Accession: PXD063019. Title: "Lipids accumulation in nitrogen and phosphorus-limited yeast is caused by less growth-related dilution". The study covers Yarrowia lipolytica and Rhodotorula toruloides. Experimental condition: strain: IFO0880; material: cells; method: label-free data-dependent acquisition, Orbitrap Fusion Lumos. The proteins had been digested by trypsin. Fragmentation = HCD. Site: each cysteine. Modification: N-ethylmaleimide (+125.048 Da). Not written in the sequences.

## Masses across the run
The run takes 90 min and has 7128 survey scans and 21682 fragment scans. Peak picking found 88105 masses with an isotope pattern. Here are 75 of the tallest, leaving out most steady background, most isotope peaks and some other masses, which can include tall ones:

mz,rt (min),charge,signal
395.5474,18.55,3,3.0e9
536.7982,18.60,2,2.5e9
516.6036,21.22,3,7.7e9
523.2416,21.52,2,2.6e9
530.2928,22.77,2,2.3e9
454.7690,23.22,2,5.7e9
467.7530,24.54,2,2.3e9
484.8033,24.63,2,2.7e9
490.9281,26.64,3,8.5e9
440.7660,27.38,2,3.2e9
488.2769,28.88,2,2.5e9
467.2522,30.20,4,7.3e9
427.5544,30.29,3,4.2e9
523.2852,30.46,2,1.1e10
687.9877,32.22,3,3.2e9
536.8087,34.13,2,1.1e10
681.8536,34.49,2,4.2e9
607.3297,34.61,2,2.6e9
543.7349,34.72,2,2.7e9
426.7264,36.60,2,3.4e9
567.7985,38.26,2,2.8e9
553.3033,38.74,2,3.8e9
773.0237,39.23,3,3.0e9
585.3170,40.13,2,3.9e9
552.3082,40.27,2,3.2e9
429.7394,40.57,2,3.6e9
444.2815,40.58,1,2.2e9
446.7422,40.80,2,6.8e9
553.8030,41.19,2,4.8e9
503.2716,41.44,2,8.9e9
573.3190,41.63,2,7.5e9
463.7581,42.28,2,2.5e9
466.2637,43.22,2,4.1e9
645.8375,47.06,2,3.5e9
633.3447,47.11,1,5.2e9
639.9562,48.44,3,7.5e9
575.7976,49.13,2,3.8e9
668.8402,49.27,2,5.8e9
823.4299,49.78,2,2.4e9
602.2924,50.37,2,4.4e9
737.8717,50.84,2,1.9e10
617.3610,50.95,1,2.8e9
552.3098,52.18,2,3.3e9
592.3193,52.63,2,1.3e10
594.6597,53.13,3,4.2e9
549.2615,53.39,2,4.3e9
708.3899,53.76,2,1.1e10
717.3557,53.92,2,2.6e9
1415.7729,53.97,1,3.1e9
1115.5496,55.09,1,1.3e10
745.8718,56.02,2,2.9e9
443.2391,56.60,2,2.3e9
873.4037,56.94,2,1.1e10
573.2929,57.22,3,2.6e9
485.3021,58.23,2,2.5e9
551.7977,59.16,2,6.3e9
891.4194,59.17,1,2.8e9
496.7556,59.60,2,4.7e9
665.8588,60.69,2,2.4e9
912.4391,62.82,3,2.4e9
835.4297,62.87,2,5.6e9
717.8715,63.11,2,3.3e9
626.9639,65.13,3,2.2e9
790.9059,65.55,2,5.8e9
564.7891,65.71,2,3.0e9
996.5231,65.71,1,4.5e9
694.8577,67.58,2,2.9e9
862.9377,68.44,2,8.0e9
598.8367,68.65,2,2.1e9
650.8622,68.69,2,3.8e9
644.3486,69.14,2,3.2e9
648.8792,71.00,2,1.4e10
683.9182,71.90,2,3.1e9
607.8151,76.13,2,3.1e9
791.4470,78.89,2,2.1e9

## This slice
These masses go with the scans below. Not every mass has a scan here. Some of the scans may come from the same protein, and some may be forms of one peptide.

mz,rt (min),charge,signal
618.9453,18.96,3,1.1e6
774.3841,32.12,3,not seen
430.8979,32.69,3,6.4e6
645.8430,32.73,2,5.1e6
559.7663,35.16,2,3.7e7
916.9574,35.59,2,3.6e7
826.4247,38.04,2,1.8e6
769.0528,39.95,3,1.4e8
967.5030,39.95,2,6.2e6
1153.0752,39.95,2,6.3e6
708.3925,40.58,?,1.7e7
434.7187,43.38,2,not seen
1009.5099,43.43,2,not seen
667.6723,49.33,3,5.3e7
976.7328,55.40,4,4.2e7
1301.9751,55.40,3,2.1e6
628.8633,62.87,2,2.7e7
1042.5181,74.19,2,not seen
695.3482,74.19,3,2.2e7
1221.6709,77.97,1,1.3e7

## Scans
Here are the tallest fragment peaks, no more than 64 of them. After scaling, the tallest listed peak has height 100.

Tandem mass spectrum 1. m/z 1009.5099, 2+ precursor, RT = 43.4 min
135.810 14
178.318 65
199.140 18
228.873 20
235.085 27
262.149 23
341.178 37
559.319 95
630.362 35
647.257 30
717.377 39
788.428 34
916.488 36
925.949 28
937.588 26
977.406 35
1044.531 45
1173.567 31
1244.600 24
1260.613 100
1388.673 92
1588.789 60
Fragment annotation:
  262.15 y(2)+ +SR
  559.32 y(5)+ +PTV
  630.36 y(6)+ +A
  717.38 y(7)+ +S
  788.43 y(8)+ +A
  916.49 y(9)+ +Q
  1044.53 y(10)+ +Q
  1173.57 y(11)+ +E
  1260.61 y(12)+ +S
  1588.79 y(15)+ +SIQ
  1388.67 b(14)+
  341.18 b(4)-H2O+
Assignment: ASSLASIQSEQQASAPTVSR
Conf.: 0.99
Alternatives: none

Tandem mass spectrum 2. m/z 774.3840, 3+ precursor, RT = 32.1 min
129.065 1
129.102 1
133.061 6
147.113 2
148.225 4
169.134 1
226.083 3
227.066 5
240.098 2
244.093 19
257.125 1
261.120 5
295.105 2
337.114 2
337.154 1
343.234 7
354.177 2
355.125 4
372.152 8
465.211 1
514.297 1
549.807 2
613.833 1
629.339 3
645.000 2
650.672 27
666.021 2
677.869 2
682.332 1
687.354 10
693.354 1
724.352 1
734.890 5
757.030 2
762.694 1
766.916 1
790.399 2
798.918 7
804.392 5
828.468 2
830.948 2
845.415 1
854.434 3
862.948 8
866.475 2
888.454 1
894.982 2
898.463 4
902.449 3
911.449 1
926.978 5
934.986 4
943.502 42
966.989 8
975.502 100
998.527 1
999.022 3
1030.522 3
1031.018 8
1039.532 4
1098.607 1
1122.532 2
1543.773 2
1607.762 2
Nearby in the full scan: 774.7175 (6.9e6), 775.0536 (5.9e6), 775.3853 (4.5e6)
Fragment annotation:
  147.11 y(1)+ +K
  343.23 y(3)+ +PV
  828.47 y(8)+
  1098.61 y(11)+ +GGR
  549.81 y(11)++
  613.83 y(12)++ +Q
  677.87 y(13)++ +Q
  734.89 y(14)++ +N
  798.92 y(15)++ +Q
  862.95 y(16)++ +Q
  898.46 y(17)++ +A
  926.98 y(18)++ +G
  975.50 y(19)++ +P
  650.67 y(19)+++
  1039.53 y(20)++ +Q
  693.35 y(20)+++
  244.09 b(2)+ +DQ
  372.15 b(3)+ +Q
  129.10 y(1)-H2O+
  766.92 y(15)-CH4SO++
  790.40 y(15)-NH3++
  830.95 y(16)-CH4SO++
  854.43 y(16)-NH3++
  894.98 y(18)-CH4SO++
  943.50 y(19)-CH4SO++
  966.99 y(19)-NH3++
  1031.02 y(20)-NH3++
  226.08 b(2)-H2O+
  227.07 b(2)-NH3+
  355.13 b(3)-NH3+
  129.07 int(GA)
  257.13 int(QQ)
  354.18 int(QQP)
Assignment: DQQPGAQQNQQGGRPM[+15.9949]AGLPVK
Conf.: 0.99
Alternatives: none

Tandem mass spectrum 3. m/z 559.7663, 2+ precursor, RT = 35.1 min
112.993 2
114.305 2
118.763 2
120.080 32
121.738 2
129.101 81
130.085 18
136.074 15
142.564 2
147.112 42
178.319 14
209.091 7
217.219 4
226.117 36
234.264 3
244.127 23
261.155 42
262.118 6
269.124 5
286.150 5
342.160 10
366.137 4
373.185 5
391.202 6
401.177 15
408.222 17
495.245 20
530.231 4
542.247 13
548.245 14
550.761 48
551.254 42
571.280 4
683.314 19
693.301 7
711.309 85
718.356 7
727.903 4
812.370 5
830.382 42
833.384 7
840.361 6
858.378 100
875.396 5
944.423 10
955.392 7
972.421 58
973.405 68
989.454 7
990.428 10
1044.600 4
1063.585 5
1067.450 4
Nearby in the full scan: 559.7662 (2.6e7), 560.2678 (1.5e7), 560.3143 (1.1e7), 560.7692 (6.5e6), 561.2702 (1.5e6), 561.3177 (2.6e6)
Fragment annotation:
  147.11 y(1)+ +K
  261.16 y(2)+ +N
  408.22 y(3)+ +F
  571.28 y(4)+ +Y
  718.36 y(5)+ +F
  833.38 y(6)+ +D
  495.25 y(7)++ +R
  286.15 b(2)+ +ER
  401.18 b(3)+ +D
  548.25 b(4)+ +F
  711.31 b(5)+ +Y
  858.38 b(6)+ +F
  972.42 b(7)+ +N
  129.10 y(1)-H2O+
  130.09 y(1)-NH3+
  244.13 y(2)-NH3+
  391.20 y(3)-NH3+
  269.12 b(2)-NH3+
  530.23 b(4)-H2O+
  693.30 b(5)-H2O+
  840.36 b(6)-H2O+
  955.39 b(7)-NH3+
  373.19 a(3)+
  683.31 a(5)+
  830.38 a(6)+
  944.42 a(7)+
  550.76 prec-H2O++
  551.25 prec-NH3++
  262.12 int(FN)
  120.08 F immonium
  136.07 Y immonium
Assignment: ERDFYFNK
Conf.: 0.99
Alternatives: none

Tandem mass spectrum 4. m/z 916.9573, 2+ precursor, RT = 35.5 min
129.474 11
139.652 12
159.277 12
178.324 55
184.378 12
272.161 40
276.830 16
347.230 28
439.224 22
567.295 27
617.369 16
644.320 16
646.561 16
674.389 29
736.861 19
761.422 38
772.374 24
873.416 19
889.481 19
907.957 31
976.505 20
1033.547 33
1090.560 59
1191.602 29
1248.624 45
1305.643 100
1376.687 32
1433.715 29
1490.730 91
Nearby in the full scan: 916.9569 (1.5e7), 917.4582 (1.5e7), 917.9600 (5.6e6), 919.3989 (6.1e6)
Fragment annotation:
  347.23 y(3)+ +LSK
  617.37 y(7)+
  674.39 y(8)+ +G
  761.42 y(9)+ +S
  889.48 y(11)+ +GA
  976.51 y(12)+ +S
  1033.55 y(13)+ +G
  1090.56 y(14)+ +G
  1191.60 y(15)+ +T
  1248.62 y(16)+ +G
  1305.64 y(17)+ +G
  1376.69 y(18)+ +A
  1433.72 y(19)+ +G
  1490.73 y(20)+ +G
  272.16 b(3)+ +SAL
  644.32 y(17)-H2O++
  736.86 y(20)-H2O++
  772.37 y(21)-H2O++
  439.22 b(6)-H2O+
  567.30 b(8)-H2O+
  907.96 prec-H2O++
Assignment: SALAGGAGGTGGSGASGGGGVLSK
Conf.: 0.99
Alternatives: none

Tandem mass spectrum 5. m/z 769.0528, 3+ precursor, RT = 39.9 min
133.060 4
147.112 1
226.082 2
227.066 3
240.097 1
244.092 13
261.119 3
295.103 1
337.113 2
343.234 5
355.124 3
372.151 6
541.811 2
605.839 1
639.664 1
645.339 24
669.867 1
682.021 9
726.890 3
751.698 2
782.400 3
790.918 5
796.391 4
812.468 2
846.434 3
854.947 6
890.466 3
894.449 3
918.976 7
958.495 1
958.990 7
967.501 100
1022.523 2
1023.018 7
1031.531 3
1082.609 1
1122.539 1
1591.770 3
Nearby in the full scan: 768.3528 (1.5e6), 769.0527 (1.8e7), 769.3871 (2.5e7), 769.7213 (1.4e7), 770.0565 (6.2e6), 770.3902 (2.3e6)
Relative to scan 2, this peptide measures about 15.99 Da lighter. Shared peaks include scan 2's b(2)+, b(3)+, y(1)+ and y(3)+. Shifted by that mass, divided by the ion's charge: scan 2's y(8)+ to 812.47, y(11)+ to 1082.61, y(11)++ to 541.81, y(12)++ to 605.84, y(13)++ to 669.87.
Fragment annotation:
  147.11 y(1)+ +K
  343.23 y(3)+ +PV
  812.47 y(8)+
  1082.61 y(11)+ +GGR
  541.81 y(11)++
  605.84 y(12)++ +Q
  669.87 y(13)++ +Q
  726.89 y(14)++ +N
  790.92 y(15)++ +Q
  854.95 y(16)++ +Q
  890.47 y(17)++ +A
  918.98 y(18)++ +G
  967.50 y(19)++ +P
  645.34 y(19)+++
  1031.53 y(20)++ +Q
  244.09 b(2)+ +DQ
  372.15 b(3)+ +Q
  782.40 y(15)-NH3++
  846.43 y(16)-NH3++
  958.99 y(19)-NH3++
  1023.02 y(20)-NH3++
  226.08 b(2)-H2O+
  227.07 b(2)-NH3+
  355.12 b(3)-NH3+
Assignment: DQQPGAQQNQQGGRPMAGLPVK
Conf.: 0.99
Alternatives: none

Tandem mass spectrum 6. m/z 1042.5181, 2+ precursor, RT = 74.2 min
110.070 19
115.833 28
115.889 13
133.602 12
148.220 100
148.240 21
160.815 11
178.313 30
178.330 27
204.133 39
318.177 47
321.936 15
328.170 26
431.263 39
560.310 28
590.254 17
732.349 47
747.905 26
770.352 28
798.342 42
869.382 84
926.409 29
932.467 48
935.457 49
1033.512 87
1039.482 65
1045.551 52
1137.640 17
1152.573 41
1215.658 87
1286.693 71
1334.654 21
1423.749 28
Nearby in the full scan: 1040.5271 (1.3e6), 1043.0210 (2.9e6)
Fragment annotation:
  204.13 y(2)+ +GK
  318.18 y(3)+ +N
  431.26 y(4)+ +L
  560.31 y(5)+ +E
  732.35 y(7)+ +GD
  932.47 y(9)+ +SL
  1045.55 y(10)+ +L
  1215.66 y(12)+ +GI
  1286.69 y(13)+ +A
  1423.75 y(14)+ +H
  747.91 y(15)++ +A
  935.46 y(18)++ +MED
  590.25 b(5)+
  798.34 b(7)+ +AH
  869.38 b(8)+ +A
  926.41 b(9)+ +G
  1039.48 b(10)+ +I
  1152.57 b(11)+ +L
  328.17 b(3)-H2O+
  1334.65 b(13)-H2O+
  770.35 a(7)+
  1033.51 prec-H2O++
  110.07 H immonium
Assignment: LTMEDAHAGILSLGDELNGK
Conf.: 0.99
Alternatives: none

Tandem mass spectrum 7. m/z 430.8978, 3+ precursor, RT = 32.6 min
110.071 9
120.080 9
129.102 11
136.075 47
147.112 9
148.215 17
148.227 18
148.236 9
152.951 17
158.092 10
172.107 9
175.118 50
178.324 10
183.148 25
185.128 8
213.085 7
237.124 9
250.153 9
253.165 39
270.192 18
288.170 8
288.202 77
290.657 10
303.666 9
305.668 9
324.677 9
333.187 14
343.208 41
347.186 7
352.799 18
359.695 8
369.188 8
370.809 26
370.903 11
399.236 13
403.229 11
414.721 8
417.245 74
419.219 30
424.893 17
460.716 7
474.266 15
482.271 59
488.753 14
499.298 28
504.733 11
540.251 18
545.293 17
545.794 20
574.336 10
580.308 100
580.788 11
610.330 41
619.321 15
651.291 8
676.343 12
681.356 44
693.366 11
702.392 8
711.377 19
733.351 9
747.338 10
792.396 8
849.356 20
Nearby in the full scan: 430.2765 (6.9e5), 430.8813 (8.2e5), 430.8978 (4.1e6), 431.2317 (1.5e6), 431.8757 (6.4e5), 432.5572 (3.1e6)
Fragment annotation:
  175.12 y(1)+ +R
  288.20 y(2)+ +I
  417.25 y(3)+ +E
  580.31 y(4)+ +Y
  290.66 y(4)++
  681.36 y(5)+ +T
  270.19 b(2)+ +IR
  482.27 b(4)+ +PD
  610.33 b(5)+ +Q
  305.67 b(5)++
  711.38 b(6)+ +T
  158.09 y(1)-NH3+
  399.24 y(3)-H2O+
  580.79 y(9)-NH3++
  253.17 b(2)-NH3+
  693.37 b(6)-H2O+
  347.19 b(6)-H2O++
  424.89 prec-H2O+++
  213.09 int(PD)
  369.19 int(RPD)
  136.08 Y immonium
Assignment: IRPDQTYEIR
Conf.: 0.99
Alternatives: none

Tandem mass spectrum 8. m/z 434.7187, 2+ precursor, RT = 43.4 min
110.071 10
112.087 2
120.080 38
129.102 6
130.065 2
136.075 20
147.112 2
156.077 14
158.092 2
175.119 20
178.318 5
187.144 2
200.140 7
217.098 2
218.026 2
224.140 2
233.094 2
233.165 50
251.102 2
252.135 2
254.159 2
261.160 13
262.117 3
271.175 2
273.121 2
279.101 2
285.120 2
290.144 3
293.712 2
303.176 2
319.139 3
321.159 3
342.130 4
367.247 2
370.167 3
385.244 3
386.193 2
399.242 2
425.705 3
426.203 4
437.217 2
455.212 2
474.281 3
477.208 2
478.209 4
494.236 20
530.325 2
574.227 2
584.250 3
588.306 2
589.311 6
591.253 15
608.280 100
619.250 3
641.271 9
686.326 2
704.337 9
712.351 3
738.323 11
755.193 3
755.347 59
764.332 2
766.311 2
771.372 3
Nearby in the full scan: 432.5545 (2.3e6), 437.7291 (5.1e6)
Fragment annotation:
  175.12 y(1)+ +R
  290.14 y(2)+ +D
  437.22 y(3)+ +F
  494.24 y(4)+ +G
  608.28 y(5)+ +N
  755.35 y(6)+ +F
  261.16 b(2)+ +IF
  158.09 y(1)-NH3+
  273.12 y(2)-NH3+
  477.21 y(4)-NH3+
  591.25 y(5)-NH3+
  738.32 y(6)-NH3+
  233.17 a(2)+
  426.20 prec-NH3++
  262.12 int(FN)
  319.14 int(FNG)
  112.09 R-NH3 immonium
  120.08 F immonium
Assignment: IFNGFDR
Conf.: 0.98
Alternatives: none

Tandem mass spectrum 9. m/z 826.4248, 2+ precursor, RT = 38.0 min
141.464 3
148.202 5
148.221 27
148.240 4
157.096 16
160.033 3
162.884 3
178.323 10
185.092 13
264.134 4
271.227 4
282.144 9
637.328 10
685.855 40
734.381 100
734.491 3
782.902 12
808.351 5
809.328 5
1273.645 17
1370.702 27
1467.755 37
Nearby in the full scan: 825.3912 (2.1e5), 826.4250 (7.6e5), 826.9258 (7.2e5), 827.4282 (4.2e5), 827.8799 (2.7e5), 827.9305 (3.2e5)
Fragment annotation:
  1273.65 y(13)+
  637.33 y(13)++
  1370.70 y(14)+ +P
  685.86 y(14)++
  1467.76 y(15)+ +P
  734.38 y(15)++
  782.90 y(16)++ +P
  185.09 b(2)+ +SP
  282.14 b(3)+ +P
  264.13 b(3)-H2O+
  157.10 a(2)+
Assignment: SPPPPGSATGPVYTPAR
Conf.: 0.90
Alternatives: none

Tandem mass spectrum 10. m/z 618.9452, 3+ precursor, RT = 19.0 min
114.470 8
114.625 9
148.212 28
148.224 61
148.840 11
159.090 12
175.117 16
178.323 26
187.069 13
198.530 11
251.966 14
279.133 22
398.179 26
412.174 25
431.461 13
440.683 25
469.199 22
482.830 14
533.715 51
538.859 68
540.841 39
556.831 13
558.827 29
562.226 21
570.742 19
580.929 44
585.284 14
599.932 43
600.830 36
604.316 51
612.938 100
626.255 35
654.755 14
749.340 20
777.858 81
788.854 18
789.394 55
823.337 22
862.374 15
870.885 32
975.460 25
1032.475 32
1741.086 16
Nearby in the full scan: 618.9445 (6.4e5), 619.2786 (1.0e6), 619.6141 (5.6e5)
Fragment annotation:
  175.12 y(1)+ +R
  604.32 y(5)+
  789.39 y(7)+ +GQ
  975.46 y(9)+ +GE
  1032.48 y(10)+ +G
  749.34 y(14)++
  777.86 y(15)++ +G
  870.89 y(17)++ +GE
  580.93 y(17)+++
  599.93 y(18)+++ +G
  823.34 b(9)+
  412.17 b(9)++
  440.68 b(10)++ +G
  469.20 b(11)++ +G
  533.72 b(12)++ +E
  562.23 b(13)++ +G
  626.26 b(14)++ +Q
  654.76 b(15)++ +G
  862.37 y(17)-NH3++
  612.94 prec-H2O+++
  187.07 int(GE)
  159.09 W immonium
Assignment: GGGEGGRDHGGEGQGSWVR
Conf.: 0.99
Alternatives: none

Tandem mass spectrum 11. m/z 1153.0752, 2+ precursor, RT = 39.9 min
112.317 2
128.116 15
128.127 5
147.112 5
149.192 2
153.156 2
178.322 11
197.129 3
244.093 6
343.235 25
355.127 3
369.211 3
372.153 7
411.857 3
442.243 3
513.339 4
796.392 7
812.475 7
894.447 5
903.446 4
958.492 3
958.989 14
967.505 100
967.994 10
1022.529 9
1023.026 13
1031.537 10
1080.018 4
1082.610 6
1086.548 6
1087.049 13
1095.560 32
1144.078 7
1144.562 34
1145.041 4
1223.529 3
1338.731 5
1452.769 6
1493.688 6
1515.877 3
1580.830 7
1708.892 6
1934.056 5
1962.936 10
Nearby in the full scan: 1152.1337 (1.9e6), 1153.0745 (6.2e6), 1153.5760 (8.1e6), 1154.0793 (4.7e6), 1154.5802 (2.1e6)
The same neutral mass as scan 5, at another charge and at about the same time. The peaks in common include scan 5's b(2)+, b(3)+, y(1)+, y(3)+, y(8)+, y(11)+, y(19)++ and y(20)++.
Fragment annotation:
  147.11 y(1)+ +K
  343.24 y(3)+ +PV
  513.34 y(5)+ +GL
  812.48 y(8)+ +PMA
  1082.61 y(11)+ +GGR
  1338.73 y(13)+ +QQ
  1452.77 y(14)+ +N
  1580.83 y(15)+ +Q
  1708.89 y(16)+ +Q
  967.51 y(19)++ +PGA
  1031.54 y(20)++ +Q
  1095.56 y(21)++ +Q
  244.09 b(2)+ +DQ
  372.15 b(3)+ +Q
  1223.53 b(11)+
  1493.69 b(14)+ +GGR
  1962.94 b(19)+
  1080.02 b(21)++ +PV
  958.99 y(19)-NH3++
  1023.03 y(20)-NH3++
  1087.05 y(21)-NH3++
  355.13 b(3)-NH3+
  1144.08 prec-H2O++
  1144.56 prec-NH3++
  197.13 int(PV)
Assignment: DQQPGAQQNQQGGRPMAGLPVK
Conf.: 0.99
Alternatives: none

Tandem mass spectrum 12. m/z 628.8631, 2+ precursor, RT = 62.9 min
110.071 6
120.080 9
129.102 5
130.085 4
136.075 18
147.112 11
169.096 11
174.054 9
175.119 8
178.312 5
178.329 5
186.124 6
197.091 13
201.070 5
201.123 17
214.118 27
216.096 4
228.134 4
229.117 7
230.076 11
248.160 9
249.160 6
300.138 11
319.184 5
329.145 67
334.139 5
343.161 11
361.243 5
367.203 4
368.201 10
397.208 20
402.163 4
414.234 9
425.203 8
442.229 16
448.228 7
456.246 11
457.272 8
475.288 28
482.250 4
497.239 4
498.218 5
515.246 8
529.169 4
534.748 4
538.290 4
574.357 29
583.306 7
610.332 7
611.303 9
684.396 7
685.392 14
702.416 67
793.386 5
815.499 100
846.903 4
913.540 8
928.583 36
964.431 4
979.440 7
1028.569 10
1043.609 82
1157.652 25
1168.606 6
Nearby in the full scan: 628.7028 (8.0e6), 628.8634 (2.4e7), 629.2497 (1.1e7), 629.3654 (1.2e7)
Fragment annotation:
  147.11 y(1)+ +K
  248.16 y(2)+ +T
  361.24 y(3)+ +L
  475.29 y(4)+ +N
  574.36 y(5)+ +V
  702.42 y(6)+ +Q
  815.50 y(7)+ +L
  928.58 y(8)+ +L
  1043.61 y(9)+ +D
  1157.65 y(10)+ +N
  214.12 b(2)+ +VN
  329.15 b(3)+ +D
  442.23 b(4)+ +L
  129.10 y(1)-H2O+
  130.09 y(1)-NH3+
  457.27 y(4)-H2O+
  684.40 y(6)-H2O+
  685.39 y(6)-NH3+
  197.09 b(2)-NH3+
  425.20 b(4)-NH3+
  538.29 b(5)-NH3+
  186.12 a(2)+
  414.23 a(4)+
  201.12 int(DL-CO)
  228.13 int(QV)
  229.12 int(DL)
  230.08 int(ND)
  343.16 int(NDL)
  456.25 int(NDLL)
Assignment: VNDLLQVNLTK
Conf.: 0.99
Alternatives: none

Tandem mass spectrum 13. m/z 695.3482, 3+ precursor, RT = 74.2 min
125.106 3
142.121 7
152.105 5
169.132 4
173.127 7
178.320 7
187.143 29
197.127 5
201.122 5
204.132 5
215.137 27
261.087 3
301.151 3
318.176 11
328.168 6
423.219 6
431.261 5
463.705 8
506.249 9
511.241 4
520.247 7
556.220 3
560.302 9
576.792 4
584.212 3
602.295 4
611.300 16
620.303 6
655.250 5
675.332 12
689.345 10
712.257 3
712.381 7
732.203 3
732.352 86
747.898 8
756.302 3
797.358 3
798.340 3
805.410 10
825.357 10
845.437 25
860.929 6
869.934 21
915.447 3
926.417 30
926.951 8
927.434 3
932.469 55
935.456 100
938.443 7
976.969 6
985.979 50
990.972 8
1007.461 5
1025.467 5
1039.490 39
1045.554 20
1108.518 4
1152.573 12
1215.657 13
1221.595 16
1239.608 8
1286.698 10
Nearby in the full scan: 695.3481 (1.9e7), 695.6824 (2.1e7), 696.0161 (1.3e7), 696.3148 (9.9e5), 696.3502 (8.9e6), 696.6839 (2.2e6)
The same neutral mass as scan 6, in a different charge state and at about the same time. Recurring here: that scan's y(5)+, y(7)+, y(9)+, y(10)+, y(12)+, y(13)+, y(15)++ and y(18)++.
Fragment annotation:
  204.13 y(2)+ +GK
  318.18 y(3)+ +N
  431.26 y(4)+ +L
  560.30 y(5)+ +E
  675.33 y(6)+ +D
  732.35 y(7)+ +G
  845.44 y(8)+ +L
  423.22 y(8)++
  932.47 y(9)+ +S
  1045.55 y(10)+ +L
  1215.66 y(12)+ +GI
  1286.70 y(13)+ +A
  712.38 y(14)++ +H
  747.90 y(15)++ +A
  805.41 y(16)++ +D
  869.93 y(17)++ +E
  935.46 y(18)++ +M
  985.98 y(19)++ +T
  215.14 b(2)+ +LT
  798.34 b(7)+
  463.71 b(9)++ +AG
  1039.49 b(10)+ +I
  520.25 b(10)++
  1152.57 b(11)+ +L
  576.79 b(11)++
  1239.61 b(12)+ +S
  620.30 b(12)++
  301.15 y(3)-NH3+
  915.45 y(9)-NH3+
  860.93 y(17)-H2O++
  926.95 y(18)-NH3++
  976.97 y(19)-H2O++
  197.13 b(2)-H2O+
  328.17 b(3)-H2O+
  511.24 b(10)-H2O++
  1221.60 b(12)-H2O+
  611.30 b(12)-H2O++
  187.14 a(2)+
  689.35 prec-H2O+++
  173.13 int(LS-CO)
  201.12 int(LS)
Assignment: LTMEDAHAGILSLGDELNGK
Conf.: 0.99
Alternatives: none

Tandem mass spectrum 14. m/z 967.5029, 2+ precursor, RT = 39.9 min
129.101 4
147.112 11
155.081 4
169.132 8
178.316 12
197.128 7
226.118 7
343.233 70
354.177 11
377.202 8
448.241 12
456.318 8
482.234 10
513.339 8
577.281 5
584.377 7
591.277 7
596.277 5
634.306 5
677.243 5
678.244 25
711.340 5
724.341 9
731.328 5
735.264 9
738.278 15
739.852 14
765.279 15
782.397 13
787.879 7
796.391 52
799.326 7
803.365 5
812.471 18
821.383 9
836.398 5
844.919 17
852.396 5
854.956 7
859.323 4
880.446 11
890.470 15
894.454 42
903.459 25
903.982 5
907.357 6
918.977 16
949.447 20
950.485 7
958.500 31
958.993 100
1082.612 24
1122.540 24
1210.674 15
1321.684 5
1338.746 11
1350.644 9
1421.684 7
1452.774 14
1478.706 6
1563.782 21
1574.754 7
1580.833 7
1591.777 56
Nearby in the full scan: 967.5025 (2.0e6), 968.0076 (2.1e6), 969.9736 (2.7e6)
Compared with scan 11, the neutral mass is about 371.14 Da lighter. The two peak together, so the shorter may have broken off the longer in the ion source. Shared peaks include that scan's y(1)+, y(3)+, y(5)+, y(8)+, y(11)+, y(13)+, y(14)+ and y(15)+. Moved by the same mass, divided by the ion's charge: scan 11's b(11)+ to 852.40 (b(8)+ here), b(14)+ to 1122.54 (b(11)+ here), b(19)+ to 1591.78 (b(16)+ here), b(21)++ to 894.45 (b(18)++ here).
Fragment annotation:
  147.11 y(1)+ +K
  343.23 y(3)+ +PV
  456.32 y(4)+ +L
  513.34 y(5)+ +G
  584.38 y(6)+ +A
  812.47 y(8)+ +PM
  1082.61 y(11)+ +GGR
  1210.67 y(12)+ +Q
  1338.75 y(13)+ +Q
  1452.77 y(14)+ +N
  1580.83 y(15)+ +Q
  854.96 y(16)++ +Q
  890.47 y(17)++ +A
  918.98 y(18)++ +G
  155.08 b(2)+ +PG
  226.12 b(3)+ +A
  354.18 b(4)+ +Q
  482.23 b(5)+ +Q
  596.28 b(6)+ +N
  724.34 b(7)+ +Q
  852.40 b(8)+ +Q
  1122.54 b(11)+ +GGR
  1350.64 b(13)+ +PM
  1421.68 b(14)+ +A
  711.34 b(14)++
  1478.71 b(15)+ +G
  739.85 b(15)++
  1591.78 b(16)+ +L
  796.39 b(16)++
  844.92 b(17)++ +P
  894.45 b(18)++ +V
  129.10 y(1)-H2O+
  731.33 b(15)-NH3++
  1574.75 b(16)-NH3+
  787.88 b(16)-NH3++
  836.40 b(17)-NH3++
  1563.78 a(16)+
  958.50 prec-H2O++
  958.99 prec-NH3++
  169.13 int(PV-CO)
  197.13 int(PV)
Assignment: PGAQQNQQGGRPMAGLPVK
Conf.: 0.99
Alternatives: none

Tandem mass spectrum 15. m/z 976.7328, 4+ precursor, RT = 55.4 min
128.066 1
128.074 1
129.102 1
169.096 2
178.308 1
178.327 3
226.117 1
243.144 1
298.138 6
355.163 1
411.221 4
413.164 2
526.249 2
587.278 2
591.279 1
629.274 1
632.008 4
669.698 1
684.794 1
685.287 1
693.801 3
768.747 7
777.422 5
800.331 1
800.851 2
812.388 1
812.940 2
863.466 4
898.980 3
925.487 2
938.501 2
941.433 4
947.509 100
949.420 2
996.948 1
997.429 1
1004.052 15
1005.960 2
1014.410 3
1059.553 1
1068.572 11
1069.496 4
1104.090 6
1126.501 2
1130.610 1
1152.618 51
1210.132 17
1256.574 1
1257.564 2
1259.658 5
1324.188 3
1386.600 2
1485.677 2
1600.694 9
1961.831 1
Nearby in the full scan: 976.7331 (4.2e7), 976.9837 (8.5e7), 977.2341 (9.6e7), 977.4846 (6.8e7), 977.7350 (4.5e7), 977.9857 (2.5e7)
Fragment annotation:
  777.42 y(15)++
  812.94 y(16)++ +A
  863.47 y(17)++ +T
  898.98 y(18)++ +A
  947.51 y(19)++ +P
  632.01 y(19)+++
  1004.05 y(20)++ +L
  669.70 y(20)+++
  1068.57 y(21)++ +E
  1104.09 y(22)++ +A
  1152.62 y(23)++ +P
  768.75 y(23)+++
  1210.13 y(24)++ +D
  1259.66 y(25)++ +V
  1324.19 y(26)++ +E
  587.28 b(6)+
  812.39 b(8)+ +PQ
  941.43 b(9)+ +E
  1069.50 b(10)+ +Q
  1126.50 b(11)+ +G
  1257.56 b(12)+ +M
  629.27 b(12)++
  1386.60 b(13)+ +E
  693.80 b(13)++
  1485.68 b(14)+ +V
  1600.69 b(15)+ +D
  800.85 b(15)++
  949.42 b(18)++ +PAE
  1005.96 b(19)++ +L
  938.50 y(19)-H2O++
  526.25 b(10)-H2O++
  684.79 b(13)-H2O++
  685.29 b(13)-NH3++
  996.95 b(19)-H2O++
  169.10 int(PA)
  226.12 int(PQ)
  243.14 int(NK)
  298.14 int(PAE)
  355.16 int(PQE)
  411.22 int(PAEL)
  413.16 int(DPAE)
Assignment: GASENKPQEQGMEVDPAELPATAPQASTSVSTPAPVRR
Conf.: 0.90
Alternatives: none

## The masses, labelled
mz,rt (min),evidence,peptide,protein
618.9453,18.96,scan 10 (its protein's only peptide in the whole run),GGGEGGRDHGGEGQGSWVR,Set1 complex component ash2 (A0A0K3CMG4) (rests on one peptide)
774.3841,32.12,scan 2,DQQPGAQQNQQGGRPM[+15.9949]AGLPVK,BY PROTMAP: gi|472583454|gb|EMS21087.1| RRM domain-containing protein [Rhodosporidium toruloides NP11] gi|647396813|emb|CDR39386.1| RHTO0S04e04610g1_1 [Rhodosporidium toruloides] (A0A0K3CJX6)
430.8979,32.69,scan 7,IRPDQTYEIR,Calnexin (A0A0K3CBU3)
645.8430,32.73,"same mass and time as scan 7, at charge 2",IRPDQTYEIR,Calnexin (A0A0K3CBU3)
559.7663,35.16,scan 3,ERDFYFNK,BY PROTMAP: gi|647401265|emb|CDR47393.1| RHTO0S14e02982g1_1 [Rhodosporidium toruloides] (A0A0K3C9P1)
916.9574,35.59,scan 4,SALAGGAGGTGGSGASGGGGVLSK,BY PROTMAP: gi|472581895|gb|EMS19603.1| BTB domain and ankyrin repeat containing protein [Rhodosporidium toruloides NP11] gi|647394941|emb|CDR36176.1| RHTO0S01e15918g1_1 [Rhodosporidium toruloides] (A0A0K3C7R2)
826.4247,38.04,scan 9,SPPPPGSATGPVYTPAR,BY PROTMAP: gi|472581895|gb|EMS19603.1| BTB domain and ankyrin repeat containing protein [Rhodosporidium toruloides NP11] gi|647394941|emb|CDR36176.1| RHTO0S01e15918g1_1 [Rhodosporidium toruloides] (A0A0K3C7R2)
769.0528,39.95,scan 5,DQQPGAQQNQQGGRPMAGLPVK,BY PROTMAP: gi|472583454|gb|EMS21087.1| RRM domain-containing protein [Rhodosporidium toruloides NP11] gi|647396813|emb|CDR39386.1| RHTO0S04e04610g1_1 [Rhodosporidium toruloides] (A0A0K3CJX6)
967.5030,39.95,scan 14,PGAQQNQQGGRPMAGLPVK,BY PROTMAP: gi|472583454|gb|EMS21087.1| RRM domain-containing protein [Rhodosporidium toruloides NP11] gi|647396813|emb|CDR39386.1| RHTO0S04e04610g1_1 [Rhodosporidium toruloides] (A0A0K3CJX6)
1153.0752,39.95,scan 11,DQQPGAQQNQQGGRPMAGLPVK,BY PROTMAP: gi|472583454|gb|EMS21087.1| RRM domain-containing protein [Rhodosporidium toruloides NP11] gi|647396813|emb|CDR39386.1| RHTO0S04e04610g1_1 [Rhodosporidium toruloides] (A0A0K3CJX6)
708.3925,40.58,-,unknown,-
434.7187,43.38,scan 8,IFNGFDR,HECT-type E3 ubiquitin transferase (A0A0K3CEP6)
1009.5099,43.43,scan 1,ASSLASIQSEQQASAPTVSR,BY PROTMAP: gi|472581895|gb|EMS19603.1| BTB domain and ankyrin repeat containing protein [Rhodosporidium toruloides NP11] gi|647394941|emb|CDR36176.1| RHTO0S01e15918g1_1 [Rhodosporidium toruloides] (A0A0K3C7R2)
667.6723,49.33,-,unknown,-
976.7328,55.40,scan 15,GASENKPQEQGMEVDPAELPATAPQASTSVSTPAPVRR,HECT-type E3 ubiquitin transferase (A0A0K3CEP6)
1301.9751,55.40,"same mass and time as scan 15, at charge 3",GASENKPQEQGMEVDPAELPATAPQASTSVSTPAPVRR,HECT-type E3 ubiquitin transferase (A0A0K3CEP6)
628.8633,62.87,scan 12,VNDLLQVNLTK,BY PROTMAP: gi|647401265|emb|CDR47393.1| RHTO0S14e02982g1_1 [Rhodosporidium toruloides] (A0A0K3C9P1)
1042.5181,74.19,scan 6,LTMEDAHAGILSLGDELNGK,protein-serine/threonine phosphatase (A0A2S9ZYL7)
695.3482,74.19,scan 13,LTMEDAHAGILSLGDELNGK,protein-serine/threonine phosphatase (A0A2S9ZYL7)
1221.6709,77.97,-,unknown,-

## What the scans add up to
- Scans 1, 4 and 9: 3 peptides of BY PROTMAP: gi|472581895|gb|EMS19603.1| BTB domain and ankyrin repeat containing protein [Rhodosporidium toruloides NP11] gi|647394941|emb|CDR36176.1| RHTO0S01e15918g1_1 [Rhodosporidium toruloides] (FGENESH: predicted gene_1.729, A0A0K3C7R2). These scans cover residues 27-50, 1222-1241 and 1268-1284 of its 1501 residues.
- Scans 2, 5, 11 and 14: 2 peptides of BY PROTMAP: gi|472583454|gb|EMS21087.1| RRM domain-containing protein [Rhodosporidium toruloides NP11] gi|647396813|emb|CDR39386.1| RHTO0S04e04610g1_1 [Rhodosporidium toruloides] (FGENESH: predicted gene_9.169, A0A0K3CJX6). These scans cover residues 260-281 of its 428 residues.
- Scans 3 and 12: 2 peptides of BY PROTMAP: gi|647401265|emb|CDR47393.1| RHTO0S14e02982g1_1 [Rhodosporidium toruloides] (FGENESH: predicted gene_2.623, A0A0K3C9P1). These scans cover residues 12-22 and 213-220 of its 287 residues.
- Scans 8 and 15: 2 peptides of HECT-type E3 ubiquitin transferase (FGENESH: predicted gene_6.181, A0A0K3CEP6). These scans cover residues 113-119 and 210-247 of its 3819 residues.